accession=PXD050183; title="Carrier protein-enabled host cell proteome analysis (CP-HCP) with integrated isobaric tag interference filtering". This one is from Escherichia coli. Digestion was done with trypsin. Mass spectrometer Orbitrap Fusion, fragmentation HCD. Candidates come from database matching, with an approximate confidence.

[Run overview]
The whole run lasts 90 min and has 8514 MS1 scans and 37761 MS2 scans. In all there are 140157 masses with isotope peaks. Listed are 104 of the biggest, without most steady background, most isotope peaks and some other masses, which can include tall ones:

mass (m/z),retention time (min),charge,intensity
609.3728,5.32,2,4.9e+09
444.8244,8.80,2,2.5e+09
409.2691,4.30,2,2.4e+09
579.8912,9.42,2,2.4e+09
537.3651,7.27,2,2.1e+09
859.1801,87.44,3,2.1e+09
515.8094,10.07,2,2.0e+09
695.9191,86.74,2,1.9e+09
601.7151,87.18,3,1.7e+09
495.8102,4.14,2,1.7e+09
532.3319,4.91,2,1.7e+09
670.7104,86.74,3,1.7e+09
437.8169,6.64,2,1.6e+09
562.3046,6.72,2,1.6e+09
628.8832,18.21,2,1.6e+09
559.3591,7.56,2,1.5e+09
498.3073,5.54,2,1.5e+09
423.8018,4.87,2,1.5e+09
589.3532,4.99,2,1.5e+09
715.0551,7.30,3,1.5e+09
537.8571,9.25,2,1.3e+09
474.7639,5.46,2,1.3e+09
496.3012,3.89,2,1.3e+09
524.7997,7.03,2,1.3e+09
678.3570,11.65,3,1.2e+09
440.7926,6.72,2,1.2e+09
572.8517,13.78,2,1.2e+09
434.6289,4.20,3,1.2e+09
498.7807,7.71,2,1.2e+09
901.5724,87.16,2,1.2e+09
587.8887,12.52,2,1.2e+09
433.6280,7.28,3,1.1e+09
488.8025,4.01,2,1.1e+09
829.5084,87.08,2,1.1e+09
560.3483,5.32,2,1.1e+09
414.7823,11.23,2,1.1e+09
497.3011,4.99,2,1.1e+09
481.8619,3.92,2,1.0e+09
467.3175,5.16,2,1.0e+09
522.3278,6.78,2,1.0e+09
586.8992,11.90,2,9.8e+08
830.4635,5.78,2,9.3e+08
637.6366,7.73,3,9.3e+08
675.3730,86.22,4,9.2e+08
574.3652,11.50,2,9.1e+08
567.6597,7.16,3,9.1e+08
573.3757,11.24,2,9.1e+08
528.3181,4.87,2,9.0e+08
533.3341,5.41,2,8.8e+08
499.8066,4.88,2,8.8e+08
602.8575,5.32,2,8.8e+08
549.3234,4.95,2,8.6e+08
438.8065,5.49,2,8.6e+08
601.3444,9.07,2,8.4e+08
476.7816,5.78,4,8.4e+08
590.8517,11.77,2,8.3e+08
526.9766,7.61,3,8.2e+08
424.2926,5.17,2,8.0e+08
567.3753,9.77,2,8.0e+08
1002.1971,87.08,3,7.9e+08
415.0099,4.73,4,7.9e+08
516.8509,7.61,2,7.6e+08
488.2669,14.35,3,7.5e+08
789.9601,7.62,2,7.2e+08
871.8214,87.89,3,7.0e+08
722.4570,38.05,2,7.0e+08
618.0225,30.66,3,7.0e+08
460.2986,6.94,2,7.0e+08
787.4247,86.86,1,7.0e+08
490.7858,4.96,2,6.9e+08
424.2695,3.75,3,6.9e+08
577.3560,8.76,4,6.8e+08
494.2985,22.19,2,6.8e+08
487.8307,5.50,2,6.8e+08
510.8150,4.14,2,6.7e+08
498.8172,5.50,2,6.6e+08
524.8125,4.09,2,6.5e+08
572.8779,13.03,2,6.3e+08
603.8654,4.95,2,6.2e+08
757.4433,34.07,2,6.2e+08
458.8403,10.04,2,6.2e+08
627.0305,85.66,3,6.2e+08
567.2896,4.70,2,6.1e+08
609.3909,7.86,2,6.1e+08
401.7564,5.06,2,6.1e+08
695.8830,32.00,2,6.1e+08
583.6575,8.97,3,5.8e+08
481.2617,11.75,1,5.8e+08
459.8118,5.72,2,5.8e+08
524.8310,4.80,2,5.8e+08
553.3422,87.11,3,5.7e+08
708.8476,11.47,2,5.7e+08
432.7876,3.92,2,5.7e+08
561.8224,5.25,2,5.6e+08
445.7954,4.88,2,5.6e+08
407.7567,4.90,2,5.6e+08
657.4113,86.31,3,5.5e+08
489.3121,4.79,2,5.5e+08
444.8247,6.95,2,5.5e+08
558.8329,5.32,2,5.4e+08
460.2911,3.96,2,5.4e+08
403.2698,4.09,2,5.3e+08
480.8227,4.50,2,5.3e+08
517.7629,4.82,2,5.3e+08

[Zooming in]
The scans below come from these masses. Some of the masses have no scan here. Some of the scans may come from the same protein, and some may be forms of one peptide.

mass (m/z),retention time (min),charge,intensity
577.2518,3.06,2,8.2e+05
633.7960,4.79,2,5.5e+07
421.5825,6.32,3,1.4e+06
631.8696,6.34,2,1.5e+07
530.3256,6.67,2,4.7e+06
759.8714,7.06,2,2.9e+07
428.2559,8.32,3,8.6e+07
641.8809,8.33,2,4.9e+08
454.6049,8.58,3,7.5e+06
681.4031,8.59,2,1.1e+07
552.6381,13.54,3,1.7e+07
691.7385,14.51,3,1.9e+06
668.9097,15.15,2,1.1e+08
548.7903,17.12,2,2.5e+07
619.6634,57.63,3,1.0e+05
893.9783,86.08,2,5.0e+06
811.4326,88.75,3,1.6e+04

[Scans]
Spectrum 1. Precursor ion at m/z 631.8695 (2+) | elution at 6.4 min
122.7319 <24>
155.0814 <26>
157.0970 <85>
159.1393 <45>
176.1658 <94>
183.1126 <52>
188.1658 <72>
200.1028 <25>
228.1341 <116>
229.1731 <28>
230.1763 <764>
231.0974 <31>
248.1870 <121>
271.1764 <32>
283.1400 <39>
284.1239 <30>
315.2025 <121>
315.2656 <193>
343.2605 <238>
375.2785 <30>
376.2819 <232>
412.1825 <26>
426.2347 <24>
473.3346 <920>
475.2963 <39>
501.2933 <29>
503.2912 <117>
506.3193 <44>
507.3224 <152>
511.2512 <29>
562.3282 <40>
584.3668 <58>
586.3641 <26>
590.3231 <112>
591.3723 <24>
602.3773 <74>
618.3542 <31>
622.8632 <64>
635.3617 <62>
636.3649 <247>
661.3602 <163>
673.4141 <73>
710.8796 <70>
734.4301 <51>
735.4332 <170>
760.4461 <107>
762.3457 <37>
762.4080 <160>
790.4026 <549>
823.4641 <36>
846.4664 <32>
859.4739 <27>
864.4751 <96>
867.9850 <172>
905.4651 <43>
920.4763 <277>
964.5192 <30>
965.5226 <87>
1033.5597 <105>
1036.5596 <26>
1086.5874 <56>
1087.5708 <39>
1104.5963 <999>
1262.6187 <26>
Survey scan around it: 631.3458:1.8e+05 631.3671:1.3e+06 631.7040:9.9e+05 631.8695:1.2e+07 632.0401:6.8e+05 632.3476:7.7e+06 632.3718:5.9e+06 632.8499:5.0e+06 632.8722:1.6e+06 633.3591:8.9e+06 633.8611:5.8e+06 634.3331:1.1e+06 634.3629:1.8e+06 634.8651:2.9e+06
Plausible peptides:
#1 [TMT6plex]-IC[Carbamidomethyl]SAEPK[TMT6plex]	99%
Assignments:
m/z 315.2656: a1
m/z 343.2605: b1
m/z 376.2819: y1
m/z 473.3346: y2
m/z 475.2963: a2
m/z 503.2912: b2
m/z 562.3282: a3
m/z 584.3668: y3-H2O
m/z 590.3231: b3
m/z 602.3773: y3
m/z 622.8632: parent-H2O^2
m/z 661.3602: b4
m/z 673.4141: y4
m/z 760.4461: y5
m/z 762.4080: a5
m/z 790.4026: b5
m/z 920.4763: y6

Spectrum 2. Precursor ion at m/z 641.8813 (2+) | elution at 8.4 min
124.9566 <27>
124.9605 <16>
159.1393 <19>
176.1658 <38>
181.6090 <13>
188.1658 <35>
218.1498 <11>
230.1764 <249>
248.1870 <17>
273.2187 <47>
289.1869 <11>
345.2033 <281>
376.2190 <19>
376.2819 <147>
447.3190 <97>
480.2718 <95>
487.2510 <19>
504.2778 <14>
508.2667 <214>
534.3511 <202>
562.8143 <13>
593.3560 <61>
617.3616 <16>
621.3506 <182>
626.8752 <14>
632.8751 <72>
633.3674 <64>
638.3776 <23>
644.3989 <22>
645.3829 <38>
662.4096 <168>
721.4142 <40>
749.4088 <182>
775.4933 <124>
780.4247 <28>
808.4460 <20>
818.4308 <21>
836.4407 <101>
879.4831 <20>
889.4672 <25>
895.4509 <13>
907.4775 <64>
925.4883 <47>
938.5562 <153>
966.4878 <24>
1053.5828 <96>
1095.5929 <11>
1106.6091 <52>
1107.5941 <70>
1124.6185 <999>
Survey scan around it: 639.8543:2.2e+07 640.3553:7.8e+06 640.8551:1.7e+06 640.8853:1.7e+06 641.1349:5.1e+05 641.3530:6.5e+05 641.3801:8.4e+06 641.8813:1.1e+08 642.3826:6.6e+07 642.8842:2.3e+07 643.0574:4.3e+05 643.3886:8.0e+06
Plausible peptides:
#1 [TMT6plex]-DYLQSAK[TMT6plex]	99%
Assignments:
m/z 345.2033: b1
m/z 376.2819: y1
m/z 447.3190: y2
m/z 480.2718: a2
m/z 508.2667: b2
m/z 534.3511: y3
m/z 593.3560: a3
m/z 621.3506: b3
m/z 632.8751: parent-H2O^2
m/z 633.3674: parent-NH3^2
m/z 644.3989: y4-H2O
m/z 645.3829: y4-NH3
m/z 662.4096: y4
m/z 721.4142: a4
m/z 749.4088: b4
m/z 775.4933: y5
m/z 808.4460: a5
m/z 818.4308: b5-H2O
m/z 836.4407: b5
m/z 879.4831: a6
m/z 889.4672: b6-H2O
m/z 907.4775: b6
m/z 938.5562: y6

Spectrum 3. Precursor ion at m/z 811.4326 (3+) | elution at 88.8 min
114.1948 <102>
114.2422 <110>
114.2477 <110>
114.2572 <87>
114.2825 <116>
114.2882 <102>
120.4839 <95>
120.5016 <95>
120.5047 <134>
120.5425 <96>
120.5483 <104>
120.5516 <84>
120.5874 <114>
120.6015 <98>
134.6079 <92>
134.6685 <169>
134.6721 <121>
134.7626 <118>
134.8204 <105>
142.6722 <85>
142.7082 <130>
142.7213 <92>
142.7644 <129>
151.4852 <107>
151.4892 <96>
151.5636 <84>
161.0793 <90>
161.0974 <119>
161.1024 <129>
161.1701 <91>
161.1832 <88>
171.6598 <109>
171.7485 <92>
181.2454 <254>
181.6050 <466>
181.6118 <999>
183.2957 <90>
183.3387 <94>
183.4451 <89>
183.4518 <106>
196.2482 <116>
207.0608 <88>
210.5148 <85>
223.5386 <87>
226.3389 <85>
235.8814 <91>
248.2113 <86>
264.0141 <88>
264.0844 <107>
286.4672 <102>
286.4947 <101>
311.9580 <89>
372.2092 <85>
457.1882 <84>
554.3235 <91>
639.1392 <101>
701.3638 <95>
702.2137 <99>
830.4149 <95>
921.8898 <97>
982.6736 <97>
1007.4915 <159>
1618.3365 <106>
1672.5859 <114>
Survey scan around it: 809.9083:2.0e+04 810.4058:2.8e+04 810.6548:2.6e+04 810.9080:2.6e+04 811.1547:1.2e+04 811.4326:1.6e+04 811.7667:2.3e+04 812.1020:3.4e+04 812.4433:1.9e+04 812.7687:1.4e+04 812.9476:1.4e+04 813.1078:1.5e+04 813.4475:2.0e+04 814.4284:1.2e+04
Plausible peptides: unknown

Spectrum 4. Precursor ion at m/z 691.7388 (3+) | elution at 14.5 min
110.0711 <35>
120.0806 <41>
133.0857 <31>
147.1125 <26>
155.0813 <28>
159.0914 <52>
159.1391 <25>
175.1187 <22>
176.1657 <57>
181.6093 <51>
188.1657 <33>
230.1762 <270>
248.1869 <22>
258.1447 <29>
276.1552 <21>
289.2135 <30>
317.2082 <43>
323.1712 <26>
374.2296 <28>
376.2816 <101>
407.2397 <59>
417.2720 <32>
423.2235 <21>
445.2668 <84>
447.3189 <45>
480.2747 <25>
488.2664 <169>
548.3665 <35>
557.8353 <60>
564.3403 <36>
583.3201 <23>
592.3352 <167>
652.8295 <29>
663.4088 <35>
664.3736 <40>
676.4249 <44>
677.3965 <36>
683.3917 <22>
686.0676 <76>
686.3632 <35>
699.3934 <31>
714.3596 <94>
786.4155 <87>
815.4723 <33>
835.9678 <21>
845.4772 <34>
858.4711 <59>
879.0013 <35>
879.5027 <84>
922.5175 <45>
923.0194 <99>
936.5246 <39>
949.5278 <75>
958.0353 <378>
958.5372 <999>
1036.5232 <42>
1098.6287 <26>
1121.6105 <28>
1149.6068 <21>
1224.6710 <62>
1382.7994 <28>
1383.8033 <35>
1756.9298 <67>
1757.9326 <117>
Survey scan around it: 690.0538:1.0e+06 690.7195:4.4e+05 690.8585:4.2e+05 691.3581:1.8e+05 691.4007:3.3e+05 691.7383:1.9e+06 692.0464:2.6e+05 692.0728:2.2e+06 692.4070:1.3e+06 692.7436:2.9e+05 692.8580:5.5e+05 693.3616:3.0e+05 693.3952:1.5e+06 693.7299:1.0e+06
Plausible peptides:
#1 [TMT6plex]-SGAFVPGIRPGEQTAK[TMT6plex]	99%
Assignments:
m/z 120.0806: F immonium
m/z 155.0813: PG internal
m/z 289.2135: a1
m/z 317.2082: b1
m/z 374.2296: b2
m/z 376.2816: y1
m/z 417.2720: a3
m/z 423.2235: y6-NH3^2
m/z 445.2668: b3
m/z 447.3189: y2
m/z 480.2747: y7^2
m/z 548.3665: y3
m/z 557.8353: b9^2
m/z 564.3403: a4
m/z 592.3352: b4
m/z 676.4249: y4
m/z 683.3917: y11-NH3^2
m/z 686.0676: parent-NH3^3
m/z 699.3934: b12^2
m/z 845.4772: b7
m/z 879.0013: y15^2
m/z 958.5372: b8
m/z 1098.6287: y8-NH3
m/z 1382.7994: y11
m/z 1383.8033: y11 13C

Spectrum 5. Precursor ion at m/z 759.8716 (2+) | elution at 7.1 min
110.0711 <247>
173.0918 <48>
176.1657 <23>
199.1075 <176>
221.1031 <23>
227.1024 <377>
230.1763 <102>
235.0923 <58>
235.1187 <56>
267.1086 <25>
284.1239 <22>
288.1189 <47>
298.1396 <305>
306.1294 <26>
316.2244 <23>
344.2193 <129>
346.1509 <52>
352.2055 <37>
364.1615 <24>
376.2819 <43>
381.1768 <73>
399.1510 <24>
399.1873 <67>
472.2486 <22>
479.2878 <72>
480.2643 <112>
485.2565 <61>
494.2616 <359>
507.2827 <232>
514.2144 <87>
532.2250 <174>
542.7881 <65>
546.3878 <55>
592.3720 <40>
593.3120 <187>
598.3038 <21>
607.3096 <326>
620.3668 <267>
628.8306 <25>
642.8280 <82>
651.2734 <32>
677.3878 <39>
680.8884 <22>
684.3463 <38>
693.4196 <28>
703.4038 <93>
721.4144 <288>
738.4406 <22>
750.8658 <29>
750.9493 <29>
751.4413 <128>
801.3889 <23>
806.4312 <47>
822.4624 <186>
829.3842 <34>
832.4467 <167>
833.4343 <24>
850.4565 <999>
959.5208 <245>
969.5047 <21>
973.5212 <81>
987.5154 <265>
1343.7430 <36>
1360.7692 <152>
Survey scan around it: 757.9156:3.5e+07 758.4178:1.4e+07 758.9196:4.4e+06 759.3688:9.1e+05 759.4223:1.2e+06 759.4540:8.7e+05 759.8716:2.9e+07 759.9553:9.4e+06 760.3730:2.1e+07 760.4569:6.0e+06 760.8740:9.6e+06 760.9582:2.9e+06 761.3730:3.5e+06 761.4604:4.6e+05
Plausible peptides:
#1 [TMT6plex]-NYLTEHPEATD	99%
Assignments:
m/z 110.0711: H immonium
m/z 173.0918: AT internal
m/z 199.1075: PE-CO internal
m/z 227.1024: PE internal
m/z 235.0923: y2
m/z 235.1187: HP internal
m/z 267.1086: EH internal
m/z 288.1189: y3-H2O
m/z 298.1396: PEA internal
m/z 306.1294: y3
m/z 316.2244: a1
m/z 344.2193: b1
m/z 346.1509: EHP-H2O internal
m/z 364.1615: EHP internal
m/z 399.1873: PEAT internal
m/z 479.2878: a2
m/z 485.2565: b6-H2O^2
m/z 494.2616: b6^2
m/z 507.2827: b2
m/z 514.2144: y5-H2O
m/z 532.2250: y5
m/z 542.7881: b7^2
m/z 592.3720: a3
m/z 598.3038: b8-H2O^2
m/z 607.3096: b8^2
m/z 620.3668: b3
m/z 642.8280: b9^2
m/z 651.2734: y6-H2O
m/z 684.3463: b10-H2O^2
m/z 693.4196: a4
m/z 703.4038: b4-H2O
m/z 721.4144: b4
m/z 750.8658: parent-H2O^2
m/z 822.4624: a5
m/z 832.4467: b5-H2O
m/z 833.4343: b5-NH3
m/z 850.4565: b5
m/z 959.5208: a6
m/z 969.5047: b6-H2O
m/z 987.5154: b6

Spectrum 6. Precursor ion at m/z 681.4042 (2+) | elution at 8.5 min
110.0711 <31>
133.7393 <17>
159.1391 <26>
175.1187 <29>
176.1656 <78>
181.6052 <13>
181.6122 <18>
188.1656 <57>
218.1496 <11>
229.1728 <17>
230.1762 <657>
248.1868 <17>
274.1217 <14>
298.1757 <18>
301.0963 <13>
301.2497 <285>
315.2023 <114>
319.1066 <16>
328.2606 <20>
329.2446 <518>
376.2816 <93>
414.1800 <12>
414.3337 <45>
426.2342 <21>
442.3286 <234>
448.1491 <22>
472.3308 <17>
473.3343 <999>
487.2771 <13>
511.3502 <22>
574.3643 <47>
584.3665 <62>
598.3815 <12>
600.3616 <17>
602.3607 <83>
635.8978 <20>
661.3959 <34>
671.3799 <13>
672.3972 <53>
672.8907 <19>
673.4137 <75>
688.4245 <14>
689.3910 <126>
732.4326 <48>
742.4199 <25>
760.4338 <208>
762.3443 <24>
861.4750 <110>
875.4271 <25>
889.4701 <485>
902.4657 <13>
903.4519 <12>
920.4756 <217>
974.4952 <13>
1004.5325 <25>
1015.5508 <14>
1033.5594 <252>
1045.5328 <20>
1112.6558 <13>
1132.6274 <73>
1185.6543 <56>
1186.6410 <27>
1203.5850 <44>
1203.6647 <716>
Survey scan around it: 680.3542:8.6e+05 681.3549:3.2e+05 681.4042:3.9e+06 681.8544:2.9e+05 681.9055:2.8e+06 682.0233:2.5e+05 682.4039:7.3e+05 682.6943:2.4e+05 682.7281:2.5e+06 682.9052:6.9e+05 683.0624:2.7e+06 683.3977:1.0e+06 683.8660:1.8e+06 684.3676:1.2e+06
Compared with scan 1, the neutral mass is about 99.07 Da heavier. Recurring here: that scan's y1, y2, y4 and y6. Shifted by that mass: scan 1's b1 to 442.3286 (b2 here), b2 to 602.3607 (b3 here), b3 to 689.3910 (b4 here), b4 to 760.4338 (b5 here), b5 to 889.4701 (b6 here).
Plausible peptides:
#1 [TMT6plex]-VIC[Carbamidomethyl]SAEPK[TMT6plex]	99%
Assignments:
m/z 301.2497: a1
m/z 329.2446: b1
m/z 376.2816: y1
m/z 414.3337: a2
m/z 442.3286: b2
m/z 473.3343: y2
m/z 574.3643: a3
m/z 584.3665: y3-H2O
m/z 602.3607: b3
m/z 661.3959: a4
m/z 671.3799: b4-H2O
m/z 672.3972: parent-H2O^2
m/z 672.8907: parent-NH3^2
m/z 673.4137: y4
m/z 689.3910: b4
m/z 732.4326: a5
m/z 742.4199: b5-H2O
m/z 760.4338: b5
m/z 861.4750: a6
m/z 889.4701: b6
m/z 902.4657: y6-H2O
m/z 903.4519: y6-NH3
m/z 920.4756: y6
m/z 1015.5508: y7-H2O
m/z 1033.5594: y7

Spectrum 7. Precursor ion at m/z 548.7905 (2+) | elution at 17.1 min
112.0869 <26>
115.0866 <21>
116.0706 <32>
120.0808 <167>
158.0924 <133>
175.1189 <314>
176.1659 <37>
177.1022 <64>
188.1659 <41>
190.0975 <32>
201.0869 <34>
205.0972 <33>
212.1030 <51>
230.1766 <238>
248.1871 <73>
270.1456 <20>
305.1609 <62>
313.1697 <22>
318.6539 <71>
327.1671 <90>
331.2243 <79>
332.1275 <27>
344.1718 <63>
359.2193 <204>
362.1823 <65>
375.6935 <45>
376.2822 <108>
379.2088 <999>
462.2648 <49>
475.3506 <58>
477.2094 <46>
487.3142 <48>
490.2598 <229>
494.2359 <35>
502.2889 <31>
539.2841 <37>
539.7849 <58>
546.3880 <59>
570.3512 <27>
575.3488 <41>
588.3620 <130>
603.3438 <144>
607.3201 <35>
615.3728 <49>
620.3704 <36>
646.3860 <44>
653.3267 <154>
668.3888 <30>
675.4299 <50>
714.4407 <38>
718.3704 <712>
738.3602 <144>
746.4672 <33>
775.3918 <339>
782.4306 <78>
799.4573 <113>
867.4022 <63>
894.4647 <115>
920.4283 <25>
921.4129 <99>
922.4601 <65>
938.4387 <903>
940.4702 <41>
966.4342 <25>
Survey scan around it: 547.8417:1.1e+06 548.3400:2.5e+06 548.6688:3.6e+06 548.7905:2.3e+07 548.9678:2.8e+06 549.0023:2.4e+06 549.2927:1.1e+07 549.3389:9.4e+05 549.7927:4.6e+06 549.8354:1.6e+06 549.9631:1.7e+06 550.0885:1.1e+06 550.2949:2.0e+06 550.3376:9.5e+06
Plausible peptides:
#1 [TMT6plex]-EMVEGFR	75%
#2 none of these	25%
Assignments:
m/z 112.0869: R-NH3 immonium
m/z 120.0808: F immonium
m/z 158.0924: y1-NH3
m/z 175.1189: y1
m/z 177.1022: GF-CO internal
m/z 205.0972: GF internal
m/z 305.1609: y2-NH3
m/z 331.2243: a1
m/z 359.2193: b1
m/z 362.1823: y3-NH3
m/z 379.2088: y3
m/z 462.2648: a2
m/z 490.2598: b2
m/z 539.7849: parent-H2O^2
m/z 607.3201: y5
m/z 718.3704: b4
m/z 738.3602: y6
m/z 775.3918: b5
m/z 894.4647: a6
m/z 922.4601: b6

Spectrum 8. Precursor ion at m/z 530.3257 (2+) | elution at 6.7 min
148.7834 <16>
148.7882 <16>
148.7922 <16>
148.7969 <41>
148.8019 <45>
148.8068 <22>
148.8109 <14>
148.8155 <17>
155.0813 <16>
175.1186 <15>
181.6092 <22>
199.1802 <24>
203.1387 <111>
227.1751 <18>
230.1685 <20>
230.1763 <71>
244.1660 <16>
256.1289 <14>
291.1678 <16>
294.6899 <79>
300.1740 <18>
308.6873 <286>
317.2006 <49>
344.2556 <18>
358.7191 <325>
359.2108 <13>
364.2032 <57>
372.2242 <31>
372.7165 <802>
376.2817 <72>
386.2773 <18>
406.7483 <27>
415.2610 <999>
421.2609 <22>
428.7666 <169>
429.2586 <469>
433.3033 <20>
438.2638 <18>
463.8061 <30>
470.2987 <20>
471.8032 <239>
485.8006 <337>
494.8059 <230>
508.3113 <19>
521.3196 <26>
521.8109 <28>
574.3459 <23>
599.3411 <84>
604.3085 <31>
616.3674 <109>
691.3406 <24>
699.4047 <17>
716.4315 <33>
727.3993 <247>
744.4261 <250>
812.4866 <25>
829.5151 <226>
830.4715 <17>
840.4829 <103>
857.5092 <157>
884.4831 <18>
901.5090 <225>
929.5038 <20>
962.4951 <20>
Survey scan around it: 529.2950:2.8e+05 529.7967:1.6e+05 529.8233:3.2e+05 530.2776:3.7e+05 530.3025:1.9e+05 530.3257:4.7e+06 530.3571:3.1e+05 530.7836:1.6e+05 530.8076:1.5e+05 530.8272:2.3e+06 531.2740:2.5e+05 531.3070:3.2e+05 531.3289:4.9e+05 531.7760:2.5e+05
Plausible peptides: none found

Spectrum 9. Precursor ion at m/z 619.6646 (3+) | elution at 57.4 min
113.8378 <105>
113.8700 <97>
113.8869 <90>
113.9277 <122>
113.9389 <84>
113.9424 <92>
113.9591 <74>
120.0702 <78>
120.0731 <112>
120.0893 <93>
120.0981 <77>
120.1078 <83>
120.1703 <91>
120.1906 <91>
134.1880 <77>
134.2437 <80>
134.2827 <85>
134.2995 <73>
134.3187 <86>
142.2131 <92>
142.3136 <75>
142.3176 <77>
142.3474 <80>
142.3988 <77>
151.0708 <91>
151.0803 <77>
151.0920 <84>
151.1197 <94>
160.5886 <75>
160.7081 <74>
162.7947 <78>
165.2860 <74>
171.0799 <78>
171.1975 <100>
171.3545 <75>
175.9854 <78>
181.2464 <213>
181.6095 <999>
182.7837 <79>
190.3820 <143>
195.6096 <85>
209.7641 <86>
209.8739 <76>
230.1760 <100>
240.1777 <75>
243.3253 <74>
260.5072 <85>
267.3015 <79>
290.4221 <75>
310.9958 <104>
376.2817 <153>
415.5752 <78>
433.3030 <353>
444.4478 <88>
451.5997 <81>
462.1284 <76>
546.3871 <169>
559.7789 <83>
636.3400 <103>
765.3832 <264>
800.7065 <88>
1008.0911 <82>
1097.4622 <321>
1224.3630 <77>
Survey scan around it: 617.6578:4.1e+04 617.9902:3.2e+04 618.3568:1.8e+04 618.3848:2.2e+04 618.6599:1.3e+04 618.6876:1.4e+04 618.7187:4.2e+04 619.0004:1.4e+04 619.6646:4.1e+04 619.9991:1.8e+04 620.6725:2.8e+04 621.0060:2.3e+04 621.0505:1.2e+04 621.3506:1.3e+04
Plausible peptides:
#1 [TMT6plex]-GYWEC[Carbamidomethyl]GDLTLGK[TMT6plex]	99%
Assignments:
m/z 376.2817: y1
m/z 433.3030: y2
m/z 546.3871: y3
m/z 636.3400: b3
m/z 765.3832: b4
m/z 1097.4622: b7

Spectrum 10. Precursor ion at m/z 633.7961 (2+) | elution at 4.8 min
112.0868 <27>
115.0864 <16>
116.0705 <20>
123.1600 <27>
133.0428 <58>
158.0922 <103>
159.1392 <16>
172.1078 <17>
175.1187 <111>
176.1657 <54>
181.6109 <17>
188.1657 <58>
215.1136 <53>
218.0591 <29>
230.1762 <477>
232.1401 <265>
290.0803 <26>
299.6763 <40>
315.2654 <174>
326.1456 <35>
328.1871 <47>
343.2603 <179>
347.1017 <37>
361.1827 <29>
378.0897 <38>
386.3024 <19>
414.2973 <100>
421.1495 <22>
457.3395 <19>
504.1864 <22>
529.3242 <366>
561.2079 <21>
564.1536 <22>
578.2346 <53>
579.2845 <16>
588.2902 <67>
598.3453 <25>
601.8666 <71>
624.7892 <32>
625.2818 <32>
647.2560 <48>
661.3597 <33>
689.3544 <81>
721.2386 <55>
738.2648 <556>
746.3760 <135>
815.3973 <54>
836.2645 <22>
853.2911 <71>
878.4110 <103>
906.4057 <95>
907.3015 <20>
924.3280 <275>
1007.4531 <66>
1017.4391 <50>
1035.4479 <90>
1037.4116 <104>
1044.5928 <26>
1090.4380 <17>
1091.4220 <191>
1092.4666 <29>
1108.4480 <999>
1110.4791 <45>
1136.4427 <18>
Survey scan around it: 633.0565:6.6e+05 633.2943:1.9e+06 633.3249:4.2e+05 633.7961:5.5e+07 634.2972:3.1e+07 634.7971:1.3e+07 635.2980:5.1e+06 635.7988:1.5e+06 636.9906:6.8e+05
Plausible peptides:
#1 [TMT6plex]-IADC[Carbamidomethyl]GC[Carbamidomethyl]EGR	99%
Assignments:
m/z 112.0868: R-NH3 immonium
m/z 133.0428: C(cam) immonium
m/z 158.0922: y1-NH3
m/z 175.1187: y1
m/z 215.1136: y2-NH3
m/z 218.0591: C[Carbamidomethyl]G internal
m/z 232.1401: y2
m/z 290.0803: C[Carbamidomethyl]E internal
m/z 315.2654: a1
m/z 343.2603: b1
m/z 347.1017: ADC[Carbamidomethyl] internal
m/z 361.1827: y3
m/z 378.0897: C[Carbamidomethyl]GC[Carbamidomethyl] internal
m/z 386.3024: a2
m/z 414.2973: b2
m/z 504.1864: y4-NH3
m/z 529.3242: b3
m/z 561.2079: y5-NH3
m/z 578.2346: y5
m/z 624.7892: parent-H2O^2
m/z 625.2818: parent-NH3^2
m/z 661.3597: a4
m/z 689.3544: b4
m/z 721.2386: y6-NH3
m/z 738.2648: y6
m/z 746.3760: b5
m/z 836.2645: y7-NH3
m/z 853.2911: y7
m/z 878.4110: a6
m/z 906.4057: b6
m/z 907.3015: y8-NH3
m/z 924.3280: y8
m/z 1007.4531: a7
m/z 1017.4391: b7-H2O
m/z 1035.4479: b7
m/z 1092.4666: b8

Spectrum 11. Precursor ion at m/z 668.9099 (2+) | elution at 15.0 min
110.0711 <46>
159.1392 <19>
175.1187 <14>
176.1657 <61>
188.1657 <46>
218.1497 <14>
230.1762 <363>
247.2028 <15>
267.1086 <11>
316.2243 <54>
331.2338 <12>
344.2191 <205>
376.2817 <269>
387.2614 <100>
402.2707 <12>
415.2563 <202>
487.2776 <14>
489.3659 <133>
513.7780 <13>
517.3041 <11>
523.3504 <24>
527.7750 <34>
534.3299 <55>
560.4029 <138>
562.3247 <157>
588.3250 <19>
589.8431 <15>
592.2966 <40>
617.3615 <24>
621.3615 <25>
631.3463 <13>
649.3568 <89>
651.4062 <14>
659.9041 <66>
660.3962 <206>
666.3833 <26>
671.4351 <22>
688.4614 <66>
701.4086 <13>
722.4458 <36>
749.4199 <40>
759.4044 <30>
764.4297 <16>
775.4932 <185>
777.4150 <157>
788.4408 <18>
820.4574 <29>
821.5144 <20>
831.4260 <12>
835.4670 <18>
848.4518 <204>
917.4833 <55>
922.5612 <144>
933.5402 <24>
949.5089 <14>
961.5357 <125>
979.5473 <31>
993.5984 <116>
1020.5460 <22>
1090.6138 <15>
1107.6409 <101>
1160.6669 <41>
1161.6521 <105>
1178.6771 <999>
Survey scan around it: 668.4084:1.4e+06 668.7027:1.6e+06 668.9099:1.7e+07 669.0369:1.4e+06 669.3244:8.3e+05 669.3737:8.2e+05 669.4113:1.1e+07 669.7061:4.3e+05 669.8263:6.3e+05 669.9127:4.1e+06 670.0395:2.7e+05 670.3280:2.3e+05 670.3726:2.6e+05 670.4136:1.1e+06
Plausible peptides:
#1 [TMT6plex]-NAFSQALK[TMT6plex]	99%
Assignments:
m/z 316.2243: a1
m/z 344.2191: b1
m/z 376.2817: y1
m/z 387.2614: a2
m/z 415.2563: b2
m/z 489.3659: y2
m/z 534.3299: a3
m/z 560.4029: y3
m/z 562.3247: b3
m/z 621.3615: a4
m/z 631.3463: b4-H2O
m/z 649.3568: b4
m/z 659.9041: parent-H2O^2
m/z 660.3962: parent-NH3^2
m/z 671.4351: y4-NH3
m/z 688.4614: y4
m/z 749.4199: a5
m/z 759.4044: b5-H2O
m/z 775.4932: y5
m/z 777.4150: b5
m/z 820.4574: a6
m/z 831.4260: b6-NH3
m/z 848.4518: b6
m/z 922.5612: y6
m/z 933.5402: a7
m/z 961.5357: b7
m/z 993.5984: y7

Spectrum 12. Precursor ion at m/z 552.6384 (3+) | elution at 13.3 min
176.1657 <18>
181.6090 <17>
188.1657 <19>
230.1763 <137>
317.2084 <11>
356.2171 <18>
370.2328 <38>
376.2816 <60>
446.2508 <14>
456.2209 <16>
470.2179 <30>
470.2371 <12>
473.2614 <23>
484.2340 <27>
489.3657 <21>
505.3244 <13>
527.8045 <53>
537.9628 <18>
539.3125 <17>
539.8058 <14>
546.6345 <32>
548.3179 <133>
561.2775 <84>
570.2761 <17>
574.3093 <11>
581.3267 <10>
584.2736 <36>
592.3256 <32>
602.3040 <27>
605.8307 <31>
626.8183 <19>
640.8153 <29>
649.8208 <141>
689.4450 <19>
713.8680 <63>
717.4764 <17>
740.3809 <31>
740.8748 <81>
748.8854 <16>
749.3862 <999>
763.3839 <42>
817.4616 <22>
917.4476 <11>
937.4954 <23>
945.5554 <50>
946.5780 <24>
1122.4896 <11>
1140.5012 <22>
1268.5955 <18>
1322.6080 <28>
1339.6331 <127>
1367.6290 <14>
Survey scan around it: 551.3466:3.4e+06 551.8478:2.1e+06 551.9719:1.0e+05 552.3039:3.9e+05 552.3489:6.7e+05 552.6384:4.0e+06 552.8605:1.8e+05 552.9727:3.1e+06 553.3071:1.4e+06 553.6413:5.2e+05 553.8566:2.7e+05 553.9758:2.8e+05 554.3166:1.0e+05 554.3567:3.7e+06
Plausible peptides: unidentified

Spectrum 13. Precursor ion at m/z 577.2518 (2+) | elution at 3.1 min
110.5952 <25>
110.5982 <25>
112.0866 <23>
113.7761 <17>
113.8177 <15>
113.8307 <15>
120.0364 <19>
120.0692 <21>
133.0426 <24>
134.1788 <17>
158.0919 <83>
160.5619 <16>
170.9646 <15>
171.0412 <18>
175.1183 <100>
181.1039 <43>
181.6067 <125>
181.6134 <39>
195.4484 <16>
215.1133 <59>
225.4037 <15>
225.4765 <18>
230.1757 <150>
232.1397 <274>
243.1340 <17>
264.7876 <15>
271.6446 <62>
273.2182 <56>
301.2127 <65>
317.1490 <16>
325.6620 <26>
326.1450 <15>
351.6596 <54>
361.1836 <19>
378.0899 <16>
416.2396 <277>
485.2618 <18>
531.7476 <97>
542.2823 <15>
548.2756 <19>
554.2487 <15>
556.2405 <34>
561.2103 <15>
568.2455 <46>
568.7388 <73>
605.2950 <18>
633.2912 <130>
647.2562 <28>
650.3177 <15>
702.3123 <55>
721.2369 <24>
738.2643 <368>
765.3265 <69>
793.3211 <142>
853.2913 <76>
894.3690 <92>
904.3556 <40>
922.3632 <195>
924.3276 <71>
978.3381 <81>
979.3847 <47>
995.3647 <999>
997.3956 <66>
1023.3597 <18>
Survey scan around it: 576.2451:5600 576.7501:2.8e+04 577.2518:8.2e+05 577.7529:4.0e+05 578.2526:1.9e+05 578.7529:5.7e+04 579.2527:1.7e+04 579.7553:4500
Compared with scan 10, this peptide measures about 113.09 Da lighter. Shared peaks include that scan's y1, y2, y3, y6 and y7. Moved by the same mass: that scan's b2 to 301.2127 (b1 here), b3 to 416.2396 (b2 here), b5 to 633.2912 (b4 here), b6 to 793.3211 (b5 here), b7 to 922.3632 (b6 here).
Plausible peptides:
#1 [TMT6plex]-ADC[Carbamidomethyl]GC[Carbamidomethyl]EGR	99%
Assignments:
m/z 112.0866: R-NH3 immonium
m/z 133.0426: C(cam) immonium
m/z 158.0919: y1-NH3
m/z 175.1183: y1
m/z 215.1133: y2-NH3
m/z 232.1397: y2
m/z 301.2127: b1
m/z 361.1836: y3
m/z 378.0899: C[Carbamidomethyl]GC[Carbamidomethyl] internal
m/z 416.2396: b2
m/z 548.2756: a3
m/z 561.2103: y5-NH3
m/z 568.2455: parent-H2O^2
m/z 568.7388: parent-NH3^2
m/z 605.2950: a4
m/z 633.2912: b4
m/z 721.2369: y6-NH3
m/z 738.2643: y6
m/z 765.3265: a5
m/z 793.3211: b5
m/z 853.2913: y7
m/z 894.3690: a6
m/z 904.3556: b6-H2O
m/z 922.3632: b6
m/z 979.3847: b7

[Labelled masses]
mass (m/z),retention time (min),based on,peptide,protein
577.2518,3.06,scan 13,[TMT6plex]-ADC[Carbamidomethyl]GC[Carbamidomethyl]EGR,gatY
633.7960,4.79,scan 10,[TMT6plex]-IADC[Carbamidomethyl]GC[Carbamidomethyl]EGR,gatY
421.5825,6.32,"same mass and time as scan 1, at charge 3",[TMT6plex]-IC[Carbamidomethyl]SAEPK[TMT6plex],rpmJ
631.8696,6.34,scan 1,[TMT6plex]-IC[Carbamidomethyl]SAEPK[TMT6plex],rpmJ
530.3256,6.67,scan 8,unlabelled,-
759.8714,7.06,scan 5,[TMT6plex]-NYLTEHPEATD,gatY
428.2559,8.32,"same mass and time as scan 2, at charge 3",[TMT6plex]-DYLQSAK[TMT6plex],gatY
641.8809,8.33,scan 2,[TMT6plex]-DYLQSAK[TMT6plex],gatY
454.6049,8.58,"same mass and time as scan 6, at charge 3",[TMT6plex]-VIC[Carbamidomethyl]SAEPK[TMT6plex],rpmJ
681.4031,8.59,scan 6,[TMT6plex]-VIC[Carbamidomethyl]SAEPK[TMT6plex],rpmJ
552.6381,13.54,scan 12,unlabelled,-
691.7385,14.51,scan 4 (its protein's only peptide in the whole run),[TMT6plex]-SGAFVPGIRPGEQTAK[TMT6plex],secY (rests on one peptide)
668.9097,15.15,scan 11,[TMT6plex]-NAFSQALK[TMT6plex],gatY
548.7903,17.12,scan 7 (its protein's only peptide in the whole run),[TMT6plex]-EMVEGFR (uncertain),"torT, if the peptide is right (rests on one peptide)"
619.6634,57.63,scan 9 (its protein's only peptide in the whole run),[TMT6plex]-GYWEC[Carbamidomethyl]GDLTLGK[TMT6plex],malQ (rests on one peptide)
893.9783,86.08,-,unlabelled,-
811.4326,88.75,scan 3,unlabelled,-

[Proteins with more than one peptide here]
- Scans 1 and 6: 2 peptides of Large ribosomal subunit protein bL36 (rpmJ, P0A7Q7). These scans cover residues 25-32 of its 38 residues.
- Scans 2, 5, 10, 11 and 13: 5 peptides of D-tagatose-1,6-bisphosphate aldolase subunit GatY (gatY, P0C8J6). These scans cover residues 237-255, 258-264 and 275-283 of its 284 residues.